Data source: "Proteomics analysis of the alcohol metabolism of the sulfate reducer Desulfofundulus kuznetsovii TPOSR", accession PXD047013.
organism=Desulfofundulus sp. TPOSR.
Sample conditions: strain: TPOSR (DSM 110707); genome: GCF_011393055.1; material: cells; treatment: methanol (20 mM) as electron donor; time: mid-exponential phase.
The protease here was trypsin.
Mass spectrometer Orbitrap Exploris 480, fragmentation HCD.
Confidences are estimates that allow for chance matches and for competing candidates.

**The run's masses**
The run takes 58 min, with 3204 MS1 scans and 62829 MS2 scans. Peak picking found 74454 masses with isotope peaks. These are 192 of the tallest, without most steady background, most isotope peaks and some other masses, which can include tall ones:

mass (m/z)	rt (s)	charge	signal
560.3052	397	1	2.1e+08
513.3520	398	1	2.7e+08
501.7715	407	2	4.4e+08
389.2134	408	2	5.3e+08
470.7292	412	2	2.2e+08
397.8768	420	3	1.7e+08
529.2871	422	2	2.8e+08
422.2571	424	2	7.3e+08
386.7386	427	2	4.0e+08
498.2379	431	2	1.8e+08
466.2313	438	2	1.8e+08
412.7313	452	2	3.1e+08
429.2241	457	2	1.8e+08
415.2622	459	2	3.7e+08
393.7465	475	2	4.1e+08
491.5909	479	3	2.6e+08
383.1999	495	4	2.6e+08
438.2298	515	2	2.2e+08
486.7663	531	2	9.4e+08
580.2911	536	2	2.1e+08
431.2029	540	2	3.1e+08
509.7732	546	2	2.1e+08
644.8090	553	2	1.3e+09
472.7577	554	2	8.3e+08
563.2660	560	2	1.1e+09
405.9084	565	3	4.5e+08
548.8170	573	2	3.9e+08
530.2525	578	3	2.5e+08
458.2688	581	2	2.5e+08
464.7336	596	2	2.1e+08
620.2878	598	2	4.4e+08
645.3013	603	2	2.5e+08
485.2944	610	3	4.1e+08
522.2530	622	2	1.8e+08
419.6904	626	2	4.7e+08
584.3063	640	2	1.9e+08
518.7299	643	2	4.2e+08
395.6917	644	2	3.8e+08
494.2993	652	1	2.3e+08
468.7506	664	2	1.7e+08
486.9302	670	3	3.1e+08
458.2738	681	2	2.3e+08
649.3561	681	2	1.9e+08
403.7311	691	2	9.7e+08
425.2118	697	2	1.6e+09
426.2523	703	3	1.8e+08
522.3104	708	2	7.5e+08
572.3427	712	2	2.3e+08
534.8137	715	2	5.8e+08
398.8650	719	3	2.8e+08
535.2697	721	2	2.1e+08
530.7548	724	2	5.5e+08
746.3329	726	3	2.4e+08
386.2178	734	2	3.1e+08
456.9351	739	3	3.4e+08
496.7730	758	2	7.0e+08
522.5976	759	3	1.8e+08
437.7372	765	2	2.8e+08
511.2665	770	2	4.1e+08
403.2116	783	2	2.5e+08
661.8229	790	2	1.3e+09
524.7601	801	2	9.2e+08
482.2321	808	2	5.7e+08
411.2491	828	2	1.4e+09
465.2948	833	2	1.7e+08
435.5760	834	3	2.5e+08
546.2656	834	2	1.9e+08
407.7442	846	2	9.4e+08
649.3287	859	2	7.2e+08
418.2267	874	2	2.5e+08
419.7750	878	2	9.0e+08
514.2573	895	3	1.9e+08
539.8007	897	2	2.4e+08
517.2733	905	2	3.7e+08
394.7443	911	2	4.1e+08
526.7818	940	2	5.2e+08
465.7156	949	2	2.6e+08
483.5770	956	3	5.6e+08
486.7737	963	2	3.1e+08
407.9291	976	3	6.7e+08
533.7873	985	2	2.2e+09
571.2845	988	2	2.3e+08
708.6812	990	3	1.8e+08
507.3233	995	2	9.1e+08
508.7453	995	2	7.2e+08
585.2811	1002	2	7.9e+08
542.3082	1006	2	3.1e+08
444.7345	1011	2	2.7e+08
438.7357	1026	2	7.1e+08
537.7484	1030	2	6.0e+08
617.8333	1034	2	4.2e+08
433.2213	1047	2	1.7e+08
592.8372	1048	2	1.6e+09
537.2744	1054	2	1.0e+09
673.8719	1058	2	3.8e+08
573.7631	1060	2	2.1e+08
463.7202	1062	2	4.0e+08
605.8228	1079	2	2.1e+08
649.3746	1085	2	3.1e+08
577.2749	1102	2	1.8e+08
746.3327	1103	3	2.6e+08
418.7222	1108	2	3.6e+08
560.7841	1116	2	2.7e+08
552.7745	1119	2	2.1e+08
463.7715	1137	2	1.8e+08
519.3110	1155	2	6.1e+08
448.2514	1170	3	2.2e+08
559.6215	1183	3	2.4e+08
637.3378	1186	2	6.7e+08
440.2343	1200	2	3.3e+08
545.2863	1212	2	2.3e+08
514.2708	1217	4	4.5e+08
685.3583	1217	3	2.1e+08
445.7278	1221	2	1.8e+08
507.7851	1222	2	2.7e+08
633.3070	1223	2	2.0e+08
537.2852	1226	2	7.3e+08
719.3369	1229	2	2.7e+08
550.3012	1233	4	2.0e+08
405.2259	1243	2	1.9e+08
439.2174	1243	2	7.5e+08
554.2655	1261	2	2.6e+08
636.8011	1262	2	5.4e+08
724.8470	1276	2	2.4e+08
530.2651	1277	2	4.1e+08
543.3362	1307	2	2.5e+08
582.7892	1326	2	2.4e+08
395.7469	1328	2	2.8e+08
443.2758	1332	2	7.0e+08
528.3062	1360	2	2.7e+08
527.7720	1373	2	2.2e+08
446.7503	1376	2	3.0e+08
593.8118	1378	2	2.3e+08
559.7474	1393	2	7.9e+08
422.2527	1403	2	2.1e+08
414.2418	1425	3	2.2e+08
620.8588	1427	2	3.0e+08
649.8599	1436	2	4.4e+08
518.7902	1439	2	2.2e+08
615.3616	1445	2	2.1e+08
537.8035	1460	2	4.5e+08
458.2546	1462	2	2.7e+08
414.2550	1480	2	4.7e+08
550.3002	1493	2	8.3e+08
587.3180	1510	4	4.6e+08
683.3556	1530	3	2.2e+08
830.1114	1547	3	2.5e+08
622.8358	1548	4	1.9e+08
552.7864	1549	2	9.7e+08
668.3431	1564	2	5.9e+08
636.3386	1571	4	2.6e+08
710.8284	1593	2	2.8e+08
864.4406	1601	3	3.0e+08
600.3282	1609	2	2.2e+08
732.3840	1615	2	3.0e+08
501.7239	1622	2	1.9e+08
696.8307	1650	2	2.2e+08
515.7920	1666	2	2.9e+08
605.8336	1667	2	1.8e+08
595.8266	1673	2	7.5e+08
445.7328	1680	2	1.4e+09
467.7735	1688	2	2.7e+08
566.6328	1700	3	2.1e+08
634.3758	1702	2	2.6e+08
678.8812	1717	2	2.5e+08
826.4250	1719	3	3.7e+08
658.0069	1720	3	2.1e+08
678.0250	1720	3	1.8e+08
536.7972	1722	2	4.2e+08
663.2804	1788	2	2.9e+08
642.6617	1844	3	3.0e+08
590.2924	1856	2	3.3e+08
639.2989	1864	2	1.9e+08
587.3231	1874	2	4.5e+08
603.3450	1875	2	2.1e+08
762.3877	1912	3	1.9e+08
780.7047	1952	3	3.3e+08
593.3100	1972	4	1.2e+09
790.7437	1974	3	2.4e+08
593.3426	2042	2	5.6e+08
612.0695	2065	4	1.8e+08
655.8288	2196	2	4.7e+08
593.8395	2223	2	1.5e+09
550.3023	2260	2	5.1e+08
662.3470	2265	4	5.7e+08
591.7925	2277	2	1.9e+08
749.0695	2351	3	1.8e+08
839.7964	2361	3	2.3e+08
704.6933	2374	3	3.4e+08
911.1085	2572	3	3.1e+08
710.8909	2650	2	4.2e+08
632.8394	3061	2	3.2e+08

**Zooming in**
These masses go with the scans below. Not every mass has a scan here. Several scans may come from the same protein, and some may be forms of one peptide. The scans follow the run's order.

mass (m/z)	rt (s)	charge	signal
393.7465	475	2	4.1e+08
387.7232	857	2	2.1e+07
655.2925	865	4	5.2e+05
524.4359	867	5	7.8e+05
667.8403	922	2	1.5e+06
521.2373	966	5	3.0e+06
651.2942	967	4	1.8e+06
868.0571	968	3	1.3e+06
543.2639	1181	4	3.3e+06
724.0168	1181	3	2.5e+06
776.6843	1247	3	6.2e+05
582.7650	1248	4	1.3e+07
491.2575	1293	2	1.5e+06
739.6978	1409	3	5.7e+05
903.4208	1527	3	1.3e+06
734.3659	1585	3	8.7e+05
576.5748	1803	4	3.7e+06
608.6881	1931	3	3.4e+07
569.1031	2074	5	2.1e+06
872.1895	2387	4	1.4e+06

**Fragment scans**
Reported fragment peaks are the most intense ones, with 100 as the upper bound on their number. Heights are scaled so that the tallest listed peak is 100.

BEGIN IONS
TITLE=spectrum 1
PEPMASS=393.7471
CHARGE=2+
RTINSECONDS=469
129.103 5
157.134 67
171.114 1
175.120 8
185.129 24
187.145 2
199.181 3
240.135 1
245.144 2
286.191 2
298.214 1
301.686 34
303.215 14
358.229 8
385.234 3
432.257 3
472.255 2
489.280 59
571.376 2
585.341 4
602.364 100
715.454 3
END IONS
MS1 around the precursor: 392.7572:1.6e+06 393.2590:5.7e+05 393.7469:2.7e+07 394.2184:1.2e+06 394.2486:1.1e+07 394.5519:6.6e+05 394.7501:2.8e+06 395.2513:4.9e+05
Ion assignments: y1 +R (175.120), y2 +K (303.215), y3 +E (432.257), y4 +G (489.280), y4^2+ (245.144), y5 +I (602.364), y5^2+ (301.686), y6 +I (715.454), y6^2+ (358.229), b2 +AI (185.129), b3 +I (298.214), y2-NH3 (286.191), y4-NH3 (472.255), y5-NH3 (585.341), a2 (157.134), parent-NH3^2+ (385.234), internal IG (171.114)
Matches:
1. AIIGEKR, 0.99
Protein: sulfate adenylyltransferase (SAMN02745219_03055, A0A1M6L4S9, Desulfofundulus thermosubterraneus)

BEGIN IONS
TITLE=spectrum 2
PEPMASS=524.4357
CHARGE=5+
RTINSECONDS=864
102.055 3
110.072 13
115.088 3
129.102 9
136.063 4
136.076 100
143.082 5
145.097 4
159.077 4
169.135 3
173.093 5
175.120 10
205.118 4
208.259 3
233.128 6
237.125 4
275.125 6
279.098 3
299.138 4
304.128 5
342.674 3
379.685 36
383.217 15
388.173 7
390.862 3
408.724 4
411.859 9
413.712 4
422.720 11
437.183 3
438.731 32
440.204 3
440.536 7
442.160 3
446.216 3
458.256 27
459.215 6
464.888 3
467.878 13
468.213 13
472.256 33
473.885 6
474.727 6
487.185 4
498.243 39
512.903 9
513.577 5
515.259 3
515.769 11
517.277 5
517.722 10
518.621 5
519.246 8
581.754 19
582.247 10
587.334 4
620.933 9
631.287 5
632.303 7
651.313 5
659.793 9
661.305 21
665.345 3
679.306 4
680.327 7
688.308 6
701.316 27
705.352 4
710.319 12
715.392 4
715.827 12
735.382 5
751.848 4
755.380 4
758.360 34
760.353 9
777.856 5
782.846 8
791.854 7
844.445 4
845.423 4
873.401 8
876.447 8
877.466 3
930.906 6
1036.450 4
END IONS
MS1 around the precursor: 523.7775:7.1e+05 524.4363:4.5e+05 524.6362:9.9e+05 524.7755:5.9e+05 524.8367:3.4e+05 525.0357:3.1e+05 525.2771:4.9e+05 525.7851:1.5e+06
Ion assignments: y1 +R (175.120), y3 +AH (383.217), y4 +D (498.243), y5 +Y (661.305), y6 +P (758.360), y6^2+ (379.685), y7 +D (873.401), y8 +Y (1036.450), y11^2+ +GTY (679.306), b2 +HH (275.125), b8^2+ (517.722), b10^2+ +AG (581.754), b10^3+ (388.173), b11^2+ +V (631.287), b12^2+ +G (659.793), b12^3+ (440.204), b13^2+ +T (710.319), b13^3+ (473.885), b14^2+ +Y (791.854), b16^2+ +YD (930.906), b16^3+ (620.933), b13-H2O^2+ (701.316), b14-H2O^2+ (782.846), internal GT (159.077), internal YD (279.098), internal YYD (442.160), Imm-H (110.072), Imm-Y (136.076)
Matches:
1. HHM[+15.9949]FGRDHAGVGTYYDPYDAHR, 0.98
Protein: sulfate adenylyltransferase (SAMN02745219_03055, A0A1M6L4S9, Desulfofundulus thermosubterraneus)

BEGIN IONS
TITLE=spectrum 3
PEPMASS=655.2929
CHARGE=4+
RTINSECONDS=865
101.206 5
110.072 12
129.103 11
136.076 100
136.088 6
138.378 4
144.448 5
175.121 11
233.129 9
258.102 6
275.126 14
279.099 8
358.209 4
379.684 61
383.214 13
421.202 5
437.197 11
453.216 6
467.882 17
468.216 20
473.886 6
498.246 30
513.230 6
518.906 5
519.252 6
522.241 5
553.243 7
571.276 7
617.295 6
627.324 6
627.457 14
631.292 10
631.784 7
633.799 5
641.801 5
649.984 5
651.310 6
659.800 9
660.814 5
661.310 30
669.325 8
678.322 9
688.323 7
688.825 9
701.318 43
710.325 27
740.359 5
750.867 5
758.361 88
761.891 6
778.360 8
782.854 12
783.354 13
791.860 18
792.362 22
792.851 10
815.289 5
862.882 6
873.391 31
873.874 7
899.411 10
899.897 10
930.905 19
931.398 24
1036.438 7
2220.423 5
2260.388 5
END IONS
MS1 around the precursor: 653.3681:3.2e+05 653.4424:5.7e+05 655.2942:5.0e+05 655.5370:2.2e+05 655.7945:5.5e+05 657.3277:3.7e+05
The same neutral mass as scan 2, at another charge and at about the same time. The peaks in common include that scan's b16^2+, y1, y3, y4, y5, y6, y6^2+ and y7.
Ion assignments: y1 +R (175.121), y3 +AH (383.214), y4 +D (498.246), y5 +Y (661.310), y6 +P (758.361), y6^2+ (379.684), y7 +D (873.391), y7^2+ (437.197), b2 +HH (275.126), b9^2+ (553.243), b11^2+ +GV (631.292), b12^2+ +G (659.800), b13^2+ +T (710.325), b13^3+ (473.886), b14^2+ +Y (791.860), b16^2+ +YD (930.905), y6-H2O (740.359), b13-H2O^2+ (701.318), b14-H2O^2+ (782.854), b14-NH3^2+ (783.354), internal YD (279.099), Imm-H (110.072), Imm-Y (136.076), b14^2+ isotope (792.362)
Matches:
1. HHM[+15.9949]FGRDHAGVGTYYDPYDAHR, 0.99
Protein: sulfate adenylyltransferase (SAMN02745219_03055, A0A1M6L4S9, Desulfofundulus thermosubterraneus)

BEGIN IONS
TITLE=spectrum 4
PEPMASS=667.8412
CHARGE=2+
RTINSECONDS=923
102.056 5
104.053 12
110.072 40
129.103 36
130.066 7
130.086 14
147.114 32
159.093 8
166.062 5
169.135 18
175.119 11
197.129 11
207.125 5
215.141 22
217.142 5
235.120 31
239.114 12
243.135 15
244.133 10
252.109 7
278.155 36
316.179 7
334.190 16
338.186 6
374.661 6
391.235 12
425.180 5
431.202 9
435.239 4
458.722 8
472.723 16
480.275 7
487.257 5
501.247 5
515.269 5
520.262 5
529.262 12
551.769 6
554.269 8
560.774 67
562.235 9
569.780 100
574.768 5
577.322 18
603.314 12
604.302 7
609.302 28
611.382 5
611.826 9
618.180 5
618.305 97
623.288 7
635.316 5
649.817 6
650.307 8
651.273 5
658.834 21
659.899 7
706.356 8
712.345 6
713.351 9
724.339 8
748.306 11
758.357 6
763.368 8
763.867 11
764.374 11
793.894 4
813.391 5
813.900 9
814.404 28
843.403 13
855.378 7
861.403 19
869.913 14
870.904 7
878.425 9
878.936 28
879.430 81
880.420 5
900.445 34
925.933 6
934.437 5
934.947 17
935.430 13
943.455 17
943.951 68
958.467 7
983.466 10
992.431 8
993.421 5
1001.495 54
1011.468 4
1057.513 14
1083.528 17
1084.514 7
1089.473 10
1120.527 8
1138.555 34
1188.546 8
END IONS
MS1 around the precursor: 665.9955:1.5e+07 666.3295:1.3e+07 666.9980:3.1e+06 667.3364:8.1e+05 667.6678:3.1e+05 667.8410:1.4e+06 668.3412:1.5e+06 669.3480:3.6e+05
Ion assignments: y1 +K (147.114), y2 +M (278.155), y3 +L (391.235), y4 +W (577.322), y5 +E (706.356), y6 +H (843.403), y7 +G (900.445), y8 +T (1001.495), y8^2+ (501.247), y9 +H (1138.555), y9^2+ (569.780), y10^2+ +P (618.305), b2 +VP (197.129), b3 +H (334.190), b4 +T (435.239), b7 +GHE (758.357), b8^2+ +W (472.723), b9 +L (1057.513), b9^2+ (529.262), b10 +M (1188.546), y1-H2O (129.103), y1-NH3 (130.086), y8-H2O (983.466), y9-H2O (1120.527), y9-H2O^2+ (560.774), y10-H2O^2+ (609.302), b3-H2O (316.179), b9-H2O^2+ (520.262), a2 (169.135), parent-H2O^2+ (658.834), internal PH-CO (207.125), internal PH (235.120), internal HT (239.114), internal TGHE (425.180), Imm-E (102.056), Imm-M (104.053), Imm-H (110.072), Imm-W (159.093)
Matches:
1. VPHTGHEWLMK, 0.99
Protein: sulfate adenylyltransferase (SAMN02745219_03055, A0A1M6L4S9, Desulfofundulus thermosubterraneus)

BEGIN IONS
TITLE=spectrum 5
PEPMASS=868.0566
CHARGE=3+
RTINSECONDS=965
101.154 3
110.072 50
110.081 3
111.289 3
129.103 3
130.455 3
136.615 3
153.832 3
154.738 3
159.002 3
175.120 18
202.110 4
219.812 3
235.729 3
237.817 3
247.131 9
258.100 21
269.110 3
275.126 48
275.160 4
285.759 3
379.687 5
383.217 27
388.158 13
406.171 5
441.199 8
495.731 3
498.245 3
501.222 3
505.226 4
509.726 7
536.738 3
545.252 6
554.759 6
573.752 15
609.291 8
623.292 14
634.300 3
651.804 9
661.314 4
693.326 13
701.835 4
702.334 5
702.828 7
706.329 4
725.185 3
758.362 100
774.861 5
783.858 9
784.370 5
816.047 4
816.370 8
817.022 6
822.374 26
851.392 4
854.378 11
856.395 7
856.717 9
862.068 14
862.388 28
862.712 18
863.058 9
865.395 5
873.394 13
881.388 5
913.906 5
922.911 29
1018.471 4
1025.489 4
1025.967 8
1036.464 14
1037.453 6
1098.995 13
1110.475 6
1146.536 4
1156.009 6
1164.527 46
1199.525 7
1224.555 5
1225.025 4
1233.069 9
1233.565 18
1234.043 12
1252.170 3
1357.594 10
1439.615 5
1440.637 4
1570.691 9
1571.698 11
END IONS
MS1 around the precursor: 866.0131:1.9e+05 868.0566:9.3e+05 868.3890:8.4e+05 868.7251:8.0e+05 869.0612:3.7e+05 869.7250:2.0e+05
Against scan 2, the neutral mass is about 15.99 Da lighter. The peaks in common include that scan's y1, y3, y4, y5, y6, y6^2+, y7 and y8. Moved by the same mass, divided by the ion's charge: that scan's b8^2+ to 509.726, b10^2+ to 573.752, b11^2+ to 623.292, b12^2+ to 651.804, b13^2+ to 702.334.
Ion assignments: y1 +R (175.120), y3 +AH (383.217), y4 +D (498.245), y5 +Y (661.314), y6 +P (758.362), y6^2+ (379.687), y7 +D (873.394), y8 +Y (1036.464), y9 +Y (1199.525), y11 +GT (1357.594), y18^2+ (1025.489), y19^2+ +F (1098.995), y20^2+ +M (1164.527), y21^2+ +H (1233.069), y21^3+ (822.374), b2 +HH (275.126), b3 +M (406.171), b7 (881.388), b7^2+ (441.199), b8 +H (1018.471), b8^2+ (509.726), b9^2+ +A (545.252), b10^2+ +G (573.752), b11^2+ +V (623.292), b12^2+ +G (651.804), b13^2+ +T (702.334), b14^2+ +Y (783.858), b15^2+ +Y (865.395), b16^2+ +D (922.911), b19^2+ +PYD (1110.475), y12-NH3 (1439.615), y20-NH3^2+ (1156.009), y21-NH3^2+ (1224.555), b3-H2O (388.158), b8-NH3^2+ (501.222), b9-NH3^2+ (536.738), b13-H2O^2+ (693.326), b14-H2O^2+ (774.861), b15-H2O^2+ (856.395), b16-H2O^2+ (913.906), a2 (247.131), parent-H2O^3+ (862.068), parent-NH3^3+ (862.388), internal HM (269.110), Imm-H (110.072), y21^2+ isotope (1233.565)
Matches:
1. HHMFGRDHAGVGTYYDPYDAHR, 0.99
Protein: sulfate adenylyltransferase (SAMN02745219_03055, A0A1M6L4S9, Desulfofundulus thermosubterraneus)

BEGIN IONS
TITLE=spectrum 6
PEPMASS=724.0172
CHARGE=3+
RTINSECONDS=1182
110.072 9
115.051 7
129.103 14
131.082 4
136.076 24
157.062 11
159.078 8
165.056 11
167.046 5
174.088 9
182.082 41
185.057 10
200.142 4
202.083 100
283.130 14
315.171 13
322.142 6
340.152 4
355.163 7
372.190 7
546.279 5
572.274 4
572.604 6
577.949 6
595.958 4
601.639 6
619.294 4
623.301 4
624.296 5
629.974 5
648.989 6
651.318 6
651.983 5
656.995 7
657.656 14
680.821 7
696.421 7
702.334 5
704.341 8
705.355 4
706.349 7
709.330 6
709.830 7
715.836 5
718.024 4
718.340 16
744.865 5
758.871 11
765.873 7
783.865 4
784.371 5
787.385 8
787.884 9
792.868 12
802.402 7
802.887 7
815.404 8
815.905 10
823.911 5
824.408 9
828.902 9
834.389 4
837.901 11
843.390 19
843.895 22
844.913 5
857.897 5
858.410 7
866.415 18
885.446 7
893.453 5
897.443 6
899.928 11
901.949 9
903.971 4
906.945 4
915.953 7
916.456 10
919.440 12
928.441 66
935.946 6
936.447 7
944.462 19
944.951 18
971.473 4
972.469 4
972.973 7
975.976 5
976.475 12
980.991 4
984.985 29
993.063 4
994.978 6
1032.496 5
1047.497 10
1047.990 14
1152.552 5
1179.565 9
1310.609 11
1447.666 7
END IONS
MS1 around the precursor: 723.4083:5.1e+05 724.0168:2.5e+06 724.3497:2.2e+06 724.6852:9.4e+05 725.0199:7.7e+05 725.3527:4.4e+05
Ion assignments: y1 +Y (182.082), y2 +T (283.130), y3 +G (340.152), y7 (704.341), y10 +GRD (1032.496), y11 +F (1179.565), y12 +M (1310.609), y13 +H (1447.666), y14^2+ +H (792.868), y15^2+ +T (843.390), y16^2+ +L (899.928), y17^2+ +G (928.441), y17^3+ (619.294), y18^2+ +L (984.985), y18^3+ (656.995), b2 +SN (202.083), b3 +L (315.171), b4 +G (372.190), b15^2+ (837.901), b16^2+ +G (866.415), b17^2+ +V (915.953), b18^2+ +G (944.462), b19^2+ +T (994.978), y3-H2O (322.142), y14-H2O^2+ (783.865), y15-H2O^2+ (834.389), y17-H2O^2+ (919.440), y18-H2O^2+ (975.976), y18-NH3^2+ (976.475), b2-NH3 (185.057), b4-NH3 (355.163), b7-NH3 (706.349), b15-H2O^2+ (828.902), b16-NH3^2+ (857.897), b17-H2O^2+ (906.945), b18-NH3^2+ (935.946), a2 (174.088), parent-H2O^3+ (718.024), parent-NH3^3+ (718.340), internal GT-CO (131.082), internal GT (159.078), Imm-H (110.072), Imm-Y (136.076), y14-H2O^2+ isotope (784.371), y15^2+ isotope (843.895), b17^2+ isotope (916.456), b18-NH3^2+ isotope (936.447)
Matches:
1. SNLGLTHHMFGRDHAGVGTY, 0.99
Protein: sulfate adenylyltransferase (SAMN02745219_03055, A0A1M6L4S9, Desulfofundulus thermosubterraneus)

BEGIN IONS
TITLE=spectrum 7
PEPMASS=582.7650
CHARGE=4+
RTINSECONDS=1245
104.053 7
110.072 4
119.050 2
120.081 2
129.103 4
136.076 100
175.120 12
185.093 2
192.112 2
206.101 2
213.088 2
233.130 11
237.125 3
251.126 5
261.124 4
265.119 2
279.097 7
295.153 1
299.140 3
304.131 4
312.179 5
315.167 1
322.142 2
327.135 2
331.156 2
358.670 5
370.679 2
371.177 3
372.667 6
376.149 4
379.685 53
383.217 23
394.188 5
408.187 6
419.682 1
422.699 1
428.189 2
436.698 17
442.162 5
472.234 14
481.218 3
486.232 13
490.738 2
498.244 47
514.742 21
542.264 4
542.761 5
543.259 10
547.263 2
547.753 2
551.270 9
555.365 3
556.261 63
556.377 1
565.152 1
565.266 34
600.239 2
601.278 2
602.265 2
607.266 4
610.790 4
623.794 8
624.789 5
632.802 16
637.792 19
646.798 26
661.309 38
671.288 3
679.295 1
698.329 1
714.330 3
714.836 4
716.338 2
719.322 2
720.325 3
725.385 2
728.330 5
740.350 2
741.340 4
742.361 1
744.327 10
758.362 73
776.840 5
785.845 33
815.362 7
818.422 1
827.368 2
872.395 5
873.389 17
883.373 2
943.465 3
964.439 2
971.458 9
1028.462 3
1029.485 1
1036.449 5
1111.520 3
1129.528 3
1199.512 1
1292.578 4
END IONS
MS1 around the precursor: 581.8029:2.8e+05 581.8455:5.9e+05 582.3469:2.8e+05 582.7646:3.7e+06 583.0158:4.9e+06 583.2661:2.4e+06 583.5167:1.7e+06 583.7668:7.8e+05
Relative to scan 5, the neutral mass is about 274.12 Da lighter. The peaks in common include scan 5's y3, y4, y5, y6, y6^2+, y7, y8 and y9. Moved by the same mass, divided by the ion's charge: scan 5's b7 to 607.266 (b5 here), b8^2+ to 372.667 (b6^2+ here), b9^2+ to 408.187 (b7^2+ here), b10^2+ to 436.698 (b8^2+ here), b11^2+ to 486.232 (b9^2+ here).
Ion assignments: y1 +R (175.120), y2 +H (312.179), y3 +A (383.217), y3^2+ (192.112), y4 +D (498.244), y5 +Y (661.309), y5^2+ (331.156), y6 +P (758.362), y6^2+ (379.685), y7 +D (873.389), y8 +Y (1036.449), y9 +Y (1199.512), y11^2+ +GT (679.295), b5 (607.266), b6 +H (744.327), b6^2+ (372.667), b7 +A (815.362), b7^2+ (408.187), b8 +G (872.395), b8^2+ (436.698), b9 +V (971.458), b9^2+ (486.232), b10^2+ +G (514.742), b11 +T (1129.528), b11^2+ (565.266), b12 +Y (1292.578), b12^2+ (646.798), b13^2+ +Y (728.330), b14^2+ +D (785.845), y2-NH3 (295.153), y4-NH3 (481.218), y6-H2O (740.350), y6-NH3 (741.340), y6-H2O^2+ (370.679), y12-NH3^2+ (720.325), b11-H2O (1111.520), b11-H2O^2+ (556.261), b12-H2O^2+ (637.792), b13-H2O^2+ (719.322), b14-H2O^2+ (776.840), a2 (251.126), a6 (716.338), a9 (943.465), internal DP-CO (185.093), internal DP (213.088), internal PY-CO (233.130), internal TY-CO (237.125), internal PY (261.124), internal TY (265.119), internal YD (279.097), internal YY-CO (299.140), internal GTY-H2O (304.131), internal GVGT (315.167), internal GTY (322.142), internal YY (327.135), internal YDP (376.149), internal YYD (442.162), Imm-M (104.053), Imm-H (110.072), Imm-F (120.081), Imm-Y (136.076)
Matches:
1. MFGRDHAGVGTYYDPYDAHR, 0.99
Protein: sulfate adenylyltransferase (SAMN02745219_03055, A0A1M6L4S9, Desulfofundulus thermosubterraneus)

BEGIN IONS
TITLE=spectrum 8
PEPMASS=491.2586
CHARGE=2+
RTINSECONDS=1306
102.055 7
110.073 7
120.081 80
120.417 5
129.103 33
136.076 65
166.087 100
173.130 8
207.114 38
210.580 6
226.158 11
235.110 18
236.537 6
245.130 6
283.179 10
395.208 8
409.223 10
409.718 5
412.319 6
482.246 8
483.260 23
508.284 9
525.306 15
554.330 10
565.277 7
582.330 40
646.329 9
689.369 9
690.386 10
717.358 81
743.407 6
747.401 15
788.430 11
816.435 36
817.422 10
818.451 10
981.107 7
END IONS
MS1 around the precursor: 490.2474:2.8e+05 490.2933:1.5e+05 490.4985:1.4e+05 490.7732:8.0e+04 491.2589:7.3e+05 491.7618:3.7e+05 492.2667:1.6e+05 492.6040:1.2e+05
Ion assignments: y1 +F (166.087), y6 (690.386), y7 +G (747.401), y8 +A (818.451), y8^2+ (409.718), b2 +YA (235.110), b6 (646.329), b7 +A (717.358), b8 +V (816.435), a2 (207.114), a7 (689.369), a8 (788.430), parent-H2O^2+ (482.246), internal PK (226.158), internal GPK (283.179), internal PKEAV (525.306), Imm-E (102.055), Imm-F (120.081), Imm-Y (136.076)
Matches:
1. YAGPKEAVF, 0.99
Protein: sulfate adenylyltransferase (SAMN02745219_03055, A0A1M6L4S9, Desulfofundulus thermosubterraneus)

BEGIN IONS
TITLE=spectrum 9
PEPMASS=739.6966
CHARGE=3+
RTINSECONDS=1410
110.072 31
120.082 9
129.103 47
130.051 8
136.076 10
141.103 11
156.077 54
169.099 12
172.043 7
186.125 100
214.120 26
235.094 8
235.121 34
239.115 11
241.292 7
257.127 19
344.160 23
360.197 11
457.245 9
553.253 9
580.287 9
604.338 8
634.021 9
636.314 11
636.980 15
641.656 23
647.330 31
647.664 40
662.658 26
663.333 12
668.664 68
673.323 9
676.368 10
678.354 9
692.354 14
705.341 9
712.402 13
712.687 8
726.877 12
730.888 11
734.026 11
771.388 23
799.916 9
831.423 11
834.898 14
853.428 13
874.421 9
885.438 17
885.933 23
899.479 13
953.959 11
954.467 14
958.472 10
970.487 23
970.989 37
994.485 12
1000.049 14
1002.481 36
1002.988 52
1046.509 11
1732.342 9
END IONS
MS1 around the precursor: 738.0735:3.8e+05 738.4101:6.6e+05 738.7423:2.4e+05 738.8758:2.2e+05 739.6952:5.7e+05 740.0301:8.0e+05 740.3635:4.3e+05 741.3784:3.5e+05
Ion assignments: y1 +H (156.077), y2 +T (257.127), y3 +S (344.160), y4 +L (457.245), y7 +GAW (771.388), y8 +K (899.479), y9 +M[+15.9949] (1046.509), y14^2+ (834.898), y15^2+ +T (885.438), y16^2+ +H (953.959), y17^2+ +P (1002.481), y17^3+ (668.664), b2 +NV (214.120), y2-H2O (239.115), y15-CH4SO^2+ (853.428), y17-CH4SO^2+ (970.487), a2 (186.125), parent-NH3^3+ (734.026), Imm-H (110.072), y15^2+ isotope (885.933), y16^2+ isotope (954.467), y17-CH4SO^2+ isotope (970.989), y17^2+ isotope (1002.988)
Matches:
1. NVPHTGHEWLM[+15.9949]KGAWLSTH, 0.98
Protein: sulfate adenylyltransferase (SAMN02745219_03055, A0A1M6L4S9, Desulfofundulus thermosubterraneus)

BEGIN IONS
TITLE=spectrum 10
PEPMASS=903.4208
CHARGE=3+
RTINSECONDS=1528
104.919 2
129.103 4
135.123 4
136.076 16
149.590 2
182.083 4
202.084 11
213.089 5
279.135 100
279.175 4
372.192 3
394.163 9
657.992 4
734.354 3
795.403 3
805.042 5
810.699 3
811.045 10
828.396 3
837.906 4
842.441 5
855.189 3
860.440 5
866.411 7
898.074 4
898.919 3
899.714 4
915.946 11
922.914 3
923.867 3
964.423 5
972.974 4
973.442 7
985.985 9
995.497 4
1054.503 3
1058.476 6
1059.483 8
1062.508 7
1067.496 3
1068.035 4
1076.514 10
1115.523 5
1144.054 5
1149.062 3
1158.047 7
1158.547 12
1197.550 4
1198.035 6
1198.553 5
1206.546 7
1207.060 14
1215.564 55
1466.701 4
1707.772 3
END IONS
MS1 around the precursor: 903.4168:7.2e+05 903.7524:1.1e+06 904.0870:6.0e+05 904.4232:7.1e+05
Relative to scan 6, this peptide measures about 538.21 Da heavier. The peaks in common include scan 6's b2, b4, b15^2+, b16^2+, b17^2+ and y1. Moved by the same mass, divided by the ion's charge: that scan's y17^2+ to 1197.550 (y21^2+ here).
Ion assignments: y1 +Y (182.083), y2 +P (279.135), y3 +D (394.163), y21^2+ (1197.550), b2 +SN (202.084), b4 +LG (372.192), b8 (860.440), b13 (1466.701), b15^2+ +HA (837.906), b16^2+ +G (866.411), b17^2+ +V (915.946), b20^2+ +GTY (1076.514), b21^2+ +Y (1158.047), b22^2+ +D (1215.564), b8-H2O (842.441), b19-H2O^2+ (985.985), b20-H2O^2+ (1067.496), b22-H2O^2+ (1206.546), b22-NH3^2+ (1207.060), internal DP (213.089), Imm-Y (136.076), b21^2+ isotope (1158.547)
Matches:
1. SNLGLTHHMFGRDHAGVGTYYDPY, 0.99
Protein: sulfate adenylyltransferase (SAMN02745219_03055, A0A1M6L4S9, Desulfofundulus thermosubterraneus)

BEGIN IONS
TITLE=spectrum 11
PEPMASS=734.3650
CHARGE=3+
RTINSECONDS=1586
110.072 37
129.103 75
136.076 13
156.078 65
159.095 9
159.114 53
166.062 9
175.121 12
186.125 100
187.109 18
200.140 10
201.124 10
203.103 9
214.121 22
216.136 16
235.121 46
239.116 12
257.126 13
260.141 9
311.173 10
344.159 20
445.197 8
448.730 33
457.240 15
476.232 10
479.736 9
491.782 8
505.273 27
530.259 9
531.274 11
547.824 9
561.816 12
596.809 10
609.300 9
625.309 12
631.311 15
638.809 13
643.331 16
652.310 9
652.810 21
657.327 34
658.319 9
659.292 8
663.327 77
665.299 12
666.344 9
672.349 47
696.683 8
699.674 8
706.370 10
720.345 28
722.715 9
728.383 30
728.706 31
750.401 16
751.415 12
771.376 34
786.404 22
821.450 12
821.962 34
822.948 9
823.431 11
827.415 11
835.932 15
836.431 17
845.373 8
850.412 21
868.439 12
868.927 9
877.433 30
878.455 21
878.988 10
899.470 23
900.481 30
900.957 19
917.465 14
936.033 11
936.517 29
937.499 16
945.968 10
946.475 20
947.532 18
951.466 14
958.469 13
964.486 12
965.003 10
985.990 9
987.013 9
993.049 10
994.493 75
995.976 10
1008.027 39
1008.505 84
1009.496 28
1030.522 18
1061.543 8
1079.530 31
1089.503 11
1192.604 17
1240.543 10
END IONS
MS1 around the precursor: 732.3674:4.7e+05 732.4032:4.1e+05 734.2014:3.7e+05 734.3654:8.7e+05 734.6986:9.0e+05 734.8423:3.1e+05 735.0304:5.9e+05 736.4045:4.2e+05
Against scan 9, the neutral mass is about 15.99 Da lighter. The peaks in common include scan 9's b2, y1, y2, y3, y4, y7 and y8. Shifted by that mass, divided by the ion's charge: scan 9's y9 to 1030.522, y15^2+ to 877.433, y16^2+ to 945.968, y17^2+ to 994.493, y17^3+ to 663.327.
Ion assignments: y1 +H (156.078), y2 +T (257.126), y3 +S (344.159), y4 +L (457.240), y5 +W (643.331), y7 +GA (771.376), y8 +K (899.470), y9 +M (1030.522), y15^2+ (877.433), y16^2+ +H (945.968), y17^2+ +P (994.493), y17^3+ (663.327), b2 +NV (214.121), b3 +P (311.173), y2-H2O (239.116), y5-H2O (625.309), y15-H2O^2+ (868.439), y15-NH3^2+ (868.927), y17-NH3^2+ (985.990), b5-H2O (531.274), b17-NH3^2+ (964.486), a2 (186.125), internal PHTGHE (659.292), Imm-H (110.072), Imm-W (159.095), y16^2+ isotope (946.475)
Matches:
1. NVPHTGHEWLMKGAWLSTH, 0.99
Protein: sulfate adenylyltransferase (SAMN02745219_03055, A0A1M6L4S9, Desulfofundulus thermosubterraneus)

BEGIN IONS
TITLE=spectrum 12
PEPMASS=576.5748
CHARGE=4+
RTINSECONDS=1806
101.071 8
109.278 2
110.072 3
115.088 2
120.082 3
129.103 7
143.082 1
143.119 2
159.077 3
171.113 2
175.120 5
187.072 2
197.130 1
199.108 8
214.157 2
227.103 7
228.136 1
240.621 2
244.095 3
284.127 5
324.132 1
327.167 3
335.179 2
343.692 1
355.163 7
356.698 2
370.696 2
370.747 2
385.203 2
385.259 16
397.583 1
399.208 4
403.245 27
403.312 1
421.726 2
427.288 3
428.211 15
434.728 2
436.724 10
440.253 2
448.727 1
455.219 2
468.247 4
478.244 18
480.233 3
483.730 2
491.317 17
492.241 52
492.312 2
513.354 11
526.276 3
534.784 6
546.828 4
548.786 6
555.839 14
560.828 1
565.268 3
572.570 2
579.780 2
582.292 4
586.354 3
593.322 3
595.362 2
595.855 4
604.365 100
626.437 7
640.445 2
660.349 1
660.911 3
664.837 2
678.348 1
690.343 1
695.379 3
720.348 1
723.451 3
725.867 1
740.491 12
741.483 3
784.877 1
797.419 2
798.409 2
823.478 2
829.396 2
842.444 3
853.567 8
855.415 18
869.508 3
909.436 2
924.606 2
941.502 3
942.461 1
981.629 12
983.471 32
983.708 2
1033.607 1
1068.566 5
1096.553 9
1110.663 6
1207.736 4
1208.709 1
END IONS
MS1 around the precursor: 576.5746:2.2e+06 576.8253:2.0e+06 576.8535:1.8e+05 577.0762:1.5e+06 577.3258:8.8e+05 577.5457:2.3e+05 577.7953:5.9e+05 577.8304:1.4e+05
Ion assignments: y1 +R (175.120), y3 +PI (385.259), y4 +K (513.354), y5 +I (626.437), y6 +N (740.491), y6^2+ (370.747), y7 +L (853.567), y7^2+ (427.288), y8 +A (924.606), y9 +G (981.629), y9^2+ (491.317), y10 +E (1110.663), y10^2+ (555.839), y11 +P (1207.736), y11^2+ (604.365), y11^3+ (403.245), y12^2+ +I (660.911), b2 +DA (187.072), b3 +H (324.132), b4 +R (480.233), b4^2+ (240.621), b5 +I (593.322), b6^2+ +F (370.696), b7 +D (855.415), b7^2+ (428.211), b8 +Q (983.471), b8^2+ (492.241), b9 +I (1096.553), b9^2+ (548.786), b12^2+ +PEG (690.343), b13^2+ +A (725.867), y6-NH3 (723.451), y10-H2O^2+ (546.828), y11-H2O^2+ (595.362), y11-NH3^2+ (595.855), b8-NH3^2+ (483.730), a2 (159.077), a9 (1068.566), internal PE-CO (199.108), internal PE (227.103), internal LN (228.136), internal DQ (244.095), internal PEG (284.127), internal PEGA (355.163), internal QIPE (468.247), internal PEGALN (582.292), Imm-Q (101.071), Imm-H (110.072), Imm-F (120.082)
Matches:
1. DAHRIFDQIPEGALNIKPIR, 0.99
Protein: sulfate adenylyltransferase (SAMN02745219_03055, A0A1M6L4S9, Desulfofundulus thermosubterraneus)

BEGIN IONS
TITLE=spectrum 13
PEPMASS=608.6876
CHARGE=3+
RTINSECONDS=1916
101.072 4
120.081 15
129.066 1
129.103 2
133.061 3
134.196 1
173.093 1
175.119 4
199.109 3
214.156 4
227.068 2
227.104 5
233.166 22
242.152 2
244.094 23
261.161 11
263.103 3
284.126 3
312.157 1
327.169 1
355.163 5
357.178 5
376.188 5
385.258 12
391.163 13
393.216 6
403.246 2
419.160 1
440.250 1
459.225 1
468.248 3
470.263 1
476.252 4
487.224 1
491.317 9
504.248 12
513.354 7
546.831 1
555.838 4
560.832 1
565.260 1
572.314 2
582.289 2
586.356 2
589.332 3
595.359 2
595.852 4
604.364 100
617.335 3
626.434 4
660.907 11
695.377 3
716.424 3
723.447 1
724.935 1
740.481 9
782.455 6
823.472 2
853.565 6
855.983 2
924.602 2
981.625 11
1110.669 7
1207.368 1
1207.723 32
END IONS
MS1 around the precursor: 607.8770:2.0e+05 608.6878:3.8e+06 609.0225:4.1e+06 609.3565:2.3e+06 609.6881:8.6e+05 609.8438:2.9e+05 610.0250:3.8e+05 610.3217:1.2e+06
Relative to scan 12, the neutral mass is about 479.23 Da lighter. Recurring here: that scan's y8, y9, y9^2+, y10, y10^2+, y11, y11^2+ and y12^2+. Moved by the same mass: that scan's b7 to 376.188 (b3 here), b8 to 504.248 (b4 here), b9 to 617.335 (b5 here).
Ion assignments: y1 +R (175.119), y3 +PI (385.258), y4 +K (513.354), y5 +I (626.434), y6 +N (740.481), y7 +L (853.565), y8 +A (924.602), y9 +G (981.625), y9^2+ (491.317), y10 +E (1110.669), y10^2+ (555.838), y11 +P (1207.723), y11^2+ (604.364), y12^2+ +I (660.907), y13^2+ +Q (724.935), y14^2+ +D (782.455), y15^2+ +F (855.983), b2 +IF (261.161), b3 +D (376.188), b4 +Q (504.248), b5 +I (617.335), y10-H2O^2+ (546.831), y11-H2O^2+ (595.359), y11-NH3^2+ (595.852), y13-NH3^2+ (716.424), b4-NH3 (487.224), a2 (233.166), a4 (476.252), internal GA (129.066), internal PE-CO (199.109), internal QI-CO (214.156), internal PE (227.104), internal QI (242.152), internal DQ (244.094), internal FD (263.103), internal PEG (284.126), internal PEGA (355.163), internal DQI (357.178), internal FDQ (391.163), internal QIPE (468.248), internal PEGALN (582.289), Imm-Q (101.072), Imm-F (120.081)
Matches:
1. IFDQIPEGALNIKPIR, 0.99
Protein: sulfate adenylyltransferase (SAMN02745219_03055, A0A1M6L4S9, Desulfofundulus thermosubterraneus)

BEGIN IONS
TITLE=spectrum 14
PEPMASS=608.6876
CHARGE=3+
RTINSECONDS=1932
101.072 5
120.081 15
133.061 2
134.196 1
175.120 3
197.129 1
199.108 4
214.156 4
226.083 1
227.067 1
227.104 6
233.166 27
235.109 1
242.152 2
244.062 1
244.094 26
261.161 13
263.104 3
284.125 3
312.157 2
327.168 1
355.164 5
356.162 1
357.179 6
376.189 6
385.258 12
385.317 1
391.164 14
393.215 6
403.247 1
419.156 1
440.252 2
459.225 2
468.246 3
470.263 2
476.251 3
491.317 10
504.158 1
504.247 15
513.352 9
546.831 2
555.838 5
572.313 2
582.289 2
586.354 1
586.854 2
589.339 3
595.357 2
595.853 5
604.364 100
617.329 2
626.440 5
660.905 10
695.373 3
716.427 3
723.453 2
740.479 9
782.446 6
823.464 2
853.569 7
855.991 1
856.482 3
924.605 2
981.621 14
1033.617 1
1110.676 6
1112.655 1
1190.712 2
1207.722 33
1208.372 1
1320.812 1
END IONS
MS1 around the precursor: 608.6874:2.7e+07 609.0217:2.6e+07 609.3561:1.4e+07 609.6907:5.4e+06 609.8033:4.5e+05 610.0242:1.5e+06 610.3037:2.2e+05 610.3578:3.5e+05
Same precursor as scan 13 and at about the same time. The peaks in common include scan 13's y9^2+, y10, y10^2+, y11, y11^2+, y12^2+, y14^2+ and y15^2+.
Ion assignments: y1 +R (175.120), y3 +PI (385.258), y4 +K (513.352), y5 +I (626.440), y6 +N (740.479), y7 +L (853.569), y8 +A (924.605), y9 +G (981.621), y9^2+ (491.317), y10 +E (1110.676), y10^2+ (555.838), y11 +P (1207.722), y11^2+ (604.364), y12 +I (1320.812), y12^2+ (660.905), y14^2+ +DQ (782.446), y15^2+ +F (855.991), b2 +IF (261.161), b3 +D (376.189), b4 +Q (504.247), b5 +I (617.329), y6-NH3 (723.453), y10-H2O^2+ (546.831), y11-NH3 (1190.712), y11-H2O^2+ (595.357), y11-NH3^2+ (595.853), y13-NH3^2+ (716.427), a2 (233.166), a4 (476.251), a5 (589.339), internal PE-CO (199.108), internal QI-CO (214.156), internal PE (227.104), internal FD-CO (235.109), internal QI (242.152), internal DQ (244.094), internal FD (263.104), internal PEG (284.125), internal PEGA (355.164), internal DQI (357.179), internal FDQ (391.164), internal QIPE (468.246), internal PEGALN (582.289), Imm-Q (101.072), Imm-F (120.081)
Matches:
1. IFDQIPEGALNIKPIR, 0.99
Protein: sulfate adenylyltransferase (SAMN02745219_03055, A0A1M6L4S9, Desulfofundulus thermosubterraneus)

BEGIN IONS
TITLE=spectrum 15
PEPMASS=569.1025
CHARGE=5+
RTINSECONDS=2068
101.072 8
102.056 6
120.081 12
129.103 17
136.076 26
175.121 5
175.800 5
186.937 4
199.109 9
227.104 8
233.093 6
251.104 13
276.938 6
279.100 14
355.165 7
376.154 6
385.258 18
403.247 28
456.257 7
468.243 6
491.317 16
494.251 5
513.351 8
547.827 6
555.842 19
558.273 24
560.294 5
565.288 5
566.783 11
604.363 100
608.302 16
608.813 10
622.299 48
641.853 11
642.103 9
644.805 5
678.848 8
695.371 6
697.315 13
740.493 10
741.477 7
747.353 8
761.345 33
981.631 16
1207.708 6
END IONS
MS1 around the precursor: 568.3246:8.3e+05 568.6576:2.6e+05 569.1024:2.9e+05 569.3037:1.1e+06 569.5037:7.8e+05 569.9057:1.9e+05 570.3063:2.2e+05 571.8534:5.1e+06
Compared with scan 12, this peptide measures about 538.21 Da heavier. Shared peaks include scan 12's y3, y4, y6, y9, y9^2+, y10^2+, y11^2+ and y11^3+. Shifted by that mass, divided by the ion's charge: that scan's b7^2+ to 697.315 (b11^2+ here), b8^2+ to 761.345 (b12^2+ here).
Ion assignments: y1 +R (175.121), y3 +PI (385.258), y4 +K (513.351), y6 +NI (740.493), y9 +GAL (981.631), y9^2+ (491.317), y10^2+ +E (555.842), y11 +P (1207.708), y11^2+ (604.363), y11^3+ (403.247), b2 +YD (279.100), b3 +P (376.154), b11^2+ (697.315), b12^2+ +Q (761.345), a2 (251.104), internal PE-CO (199.109), internal PE (227.104), internal PEGA (355.165), Imm-Q (101.072), Imm-E (102.056), Imm-F (120.081), Imm-Y (136.076)
Matches:
1. YDPYDAHRIFDQIPEGALNIKPIR, 0.90
Protein: sulfate adenylyltransferase (SAMN02745219_03055, A0A1M6L4S9, Desulfofundulus thermosubterraneus)

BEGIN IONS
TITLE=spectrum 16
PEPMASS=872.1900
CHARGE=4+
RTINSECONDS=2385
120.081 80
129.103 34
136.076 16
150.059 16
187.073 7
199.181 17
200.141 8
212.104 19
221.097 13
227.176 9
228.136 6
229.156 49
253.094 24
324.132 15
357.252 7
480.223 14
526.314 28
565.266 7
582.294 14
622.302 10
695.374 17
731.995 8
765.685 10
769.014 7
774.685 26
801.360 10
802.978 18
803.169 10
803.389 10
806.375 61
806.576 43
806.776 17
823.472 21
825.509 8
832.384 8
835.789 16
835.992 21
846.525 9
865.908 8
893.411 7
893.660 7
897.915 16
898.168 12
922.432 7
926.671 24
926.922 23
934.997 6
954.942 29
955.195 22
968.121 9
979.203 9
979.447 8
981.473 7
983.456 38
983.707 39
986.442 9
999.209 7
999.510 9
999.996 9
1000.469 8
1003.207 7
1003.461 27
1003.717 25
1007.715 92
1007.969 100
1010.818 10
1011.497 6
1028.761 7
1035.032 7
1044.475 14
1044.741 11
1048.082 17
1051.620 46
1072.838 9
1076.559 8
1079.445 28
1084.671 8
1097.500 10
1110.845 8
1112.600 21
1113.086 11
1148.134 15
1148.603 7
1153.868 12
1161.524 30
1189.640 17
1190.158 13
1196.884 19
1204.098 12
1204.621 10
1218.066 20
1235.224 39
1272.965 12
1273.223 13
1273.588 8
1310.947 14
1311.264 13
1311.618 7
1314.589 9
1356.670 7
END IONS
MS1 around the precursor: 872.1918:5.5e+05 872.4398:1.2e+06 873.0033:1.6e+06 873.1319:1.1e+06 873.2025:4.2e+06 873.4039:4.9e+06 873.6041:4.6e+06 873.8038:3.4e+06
Ion assignments: y2 +PI (229.156), y3 +K (357.252), y10 (1051.620), y10^2+ (526.314), b2 +DH (253.094), b3 +A (324.132), b5 +GV (480.223), b8 +GTY (801.360), b10 +YD (1079.445), b19^2+ (1097.500), b19^3+ (731.995), b20^2+ +Q (1161.524), b20^3+ (774.685), b21^2+ +I (1218.066), b26^3+ (968.121), internal AGV (228.136), internal PEGALN (582.294), Imm-F (120.081), Imm-Y (136.076)
Matches:
1. DHAGVGTYYDPYDAHRIFDQIPEGALNIKPI, 0.90
Protein: sulfate adenylyltransferase (SAMN02745219_03055, A0A1M6L4S9, Desulfofundulus thermosubterraneus)

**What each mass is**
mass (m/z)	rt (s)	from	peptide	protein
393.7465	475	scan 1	AIIGEKR	sulfate adenylyltransferase (A0A1M6L4S9)
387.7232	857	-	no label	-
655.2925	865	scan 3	HHM[+15.9949]FGRDHAGVGTYYDPYDAHR	sulfate adenylyltransferase (A0A1M6L4S9)
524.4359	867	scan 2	HHM[+15.9949]FGRDHAGVGTYYDPYDAHR	sulfate adenylyltransferase (A0A1M6L4S9)
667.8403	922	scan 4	VPHTGHEWLMK	sulfate adenylyltransferase (A0A1M6L4S9)
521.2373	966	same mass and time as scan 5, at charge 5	HHMFGRDHAGVGTYYDPYDAHR	sulfate adenylyltransferase (A0A1M6L4S9)
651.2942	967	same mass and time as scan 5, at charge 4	HHMFGRDHAGVGTYYDPYDAHR	sulfate adenylyltransferase (A0A1M6L4S9)
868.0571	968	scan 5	HHMFGRDHAGVGTYYDPYDAHR	sulfate adenylyltransferase (A0A1M6L4S9)
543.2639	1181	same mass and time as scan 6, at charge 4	SNLGLTHHMFGRDHAGVGTY	sulfate adenylyltransferase (A0A1M6L4S9)
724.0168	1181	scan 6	SNLGLTHHMFGRDHAGVGTY	sulfate adenylyltransferase (A0A1M6L4S9)
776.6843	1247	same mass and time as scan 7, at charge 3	MFGRDHAGVGTYYDPYDAHR	sulfate adenylyltransferase (A0A1M6L4S9)
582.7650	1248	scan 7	MFGRDHAGVGTYYDPYDAHR	sulfate adenylyltransferase (A0A1M6L4S9)
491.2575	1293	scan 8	YAGPKEAVF	sulfate adenylyltransferase (A0A1M6L4S9)
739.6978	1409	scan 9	NVPHTGHEWLM[+15.9949]KGAWLSTH	sulfate adenylyltransferase (A0A1M6L4S9)
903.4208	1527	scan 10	SNLGLTHHMFGRDHAGVGTYYDPY	sulfate adenylyltransferase (A0A1M6L4S9)
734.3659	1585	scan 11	NVPHTGHEWLMKGAWLSTH	sulfate adenylyltransferase (A0A1M6L4S9)
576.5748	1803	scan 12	DAHRIFDQIPEGALNIKPIR	sulfate adenylyltransferase (A0A1M6L4S9)
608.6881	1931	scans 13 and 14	IFDQIPEGALNIKPIR	sulfate adenylyltransferase (A0A1M6L4S9)
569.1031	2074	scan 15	YDPYDAHRIFDQIPEGALNIKPIR	sulfate adenylyltransferase (A0A1M6L4S9)
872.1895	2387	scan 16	DHAGVGTYYDPYDAHRIFDQIPEGALNIKPI	sulfate adenylyltransferase (A0A1M6L4S9)

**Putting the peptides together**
- Scans 1, 2, 3, 4, 5, 6, 7, 8, 9, 10, 11, 12, 13, 14, 15 and 16: 12 peptides of sulfate adenylyltransferase (SAMN02745219_03055, A0A1M6L4S9, Desulfofundulus thermosubterraneus). These scans cover residues 196-214, 230-236, 274-282 and 288-331 of its 420 residues.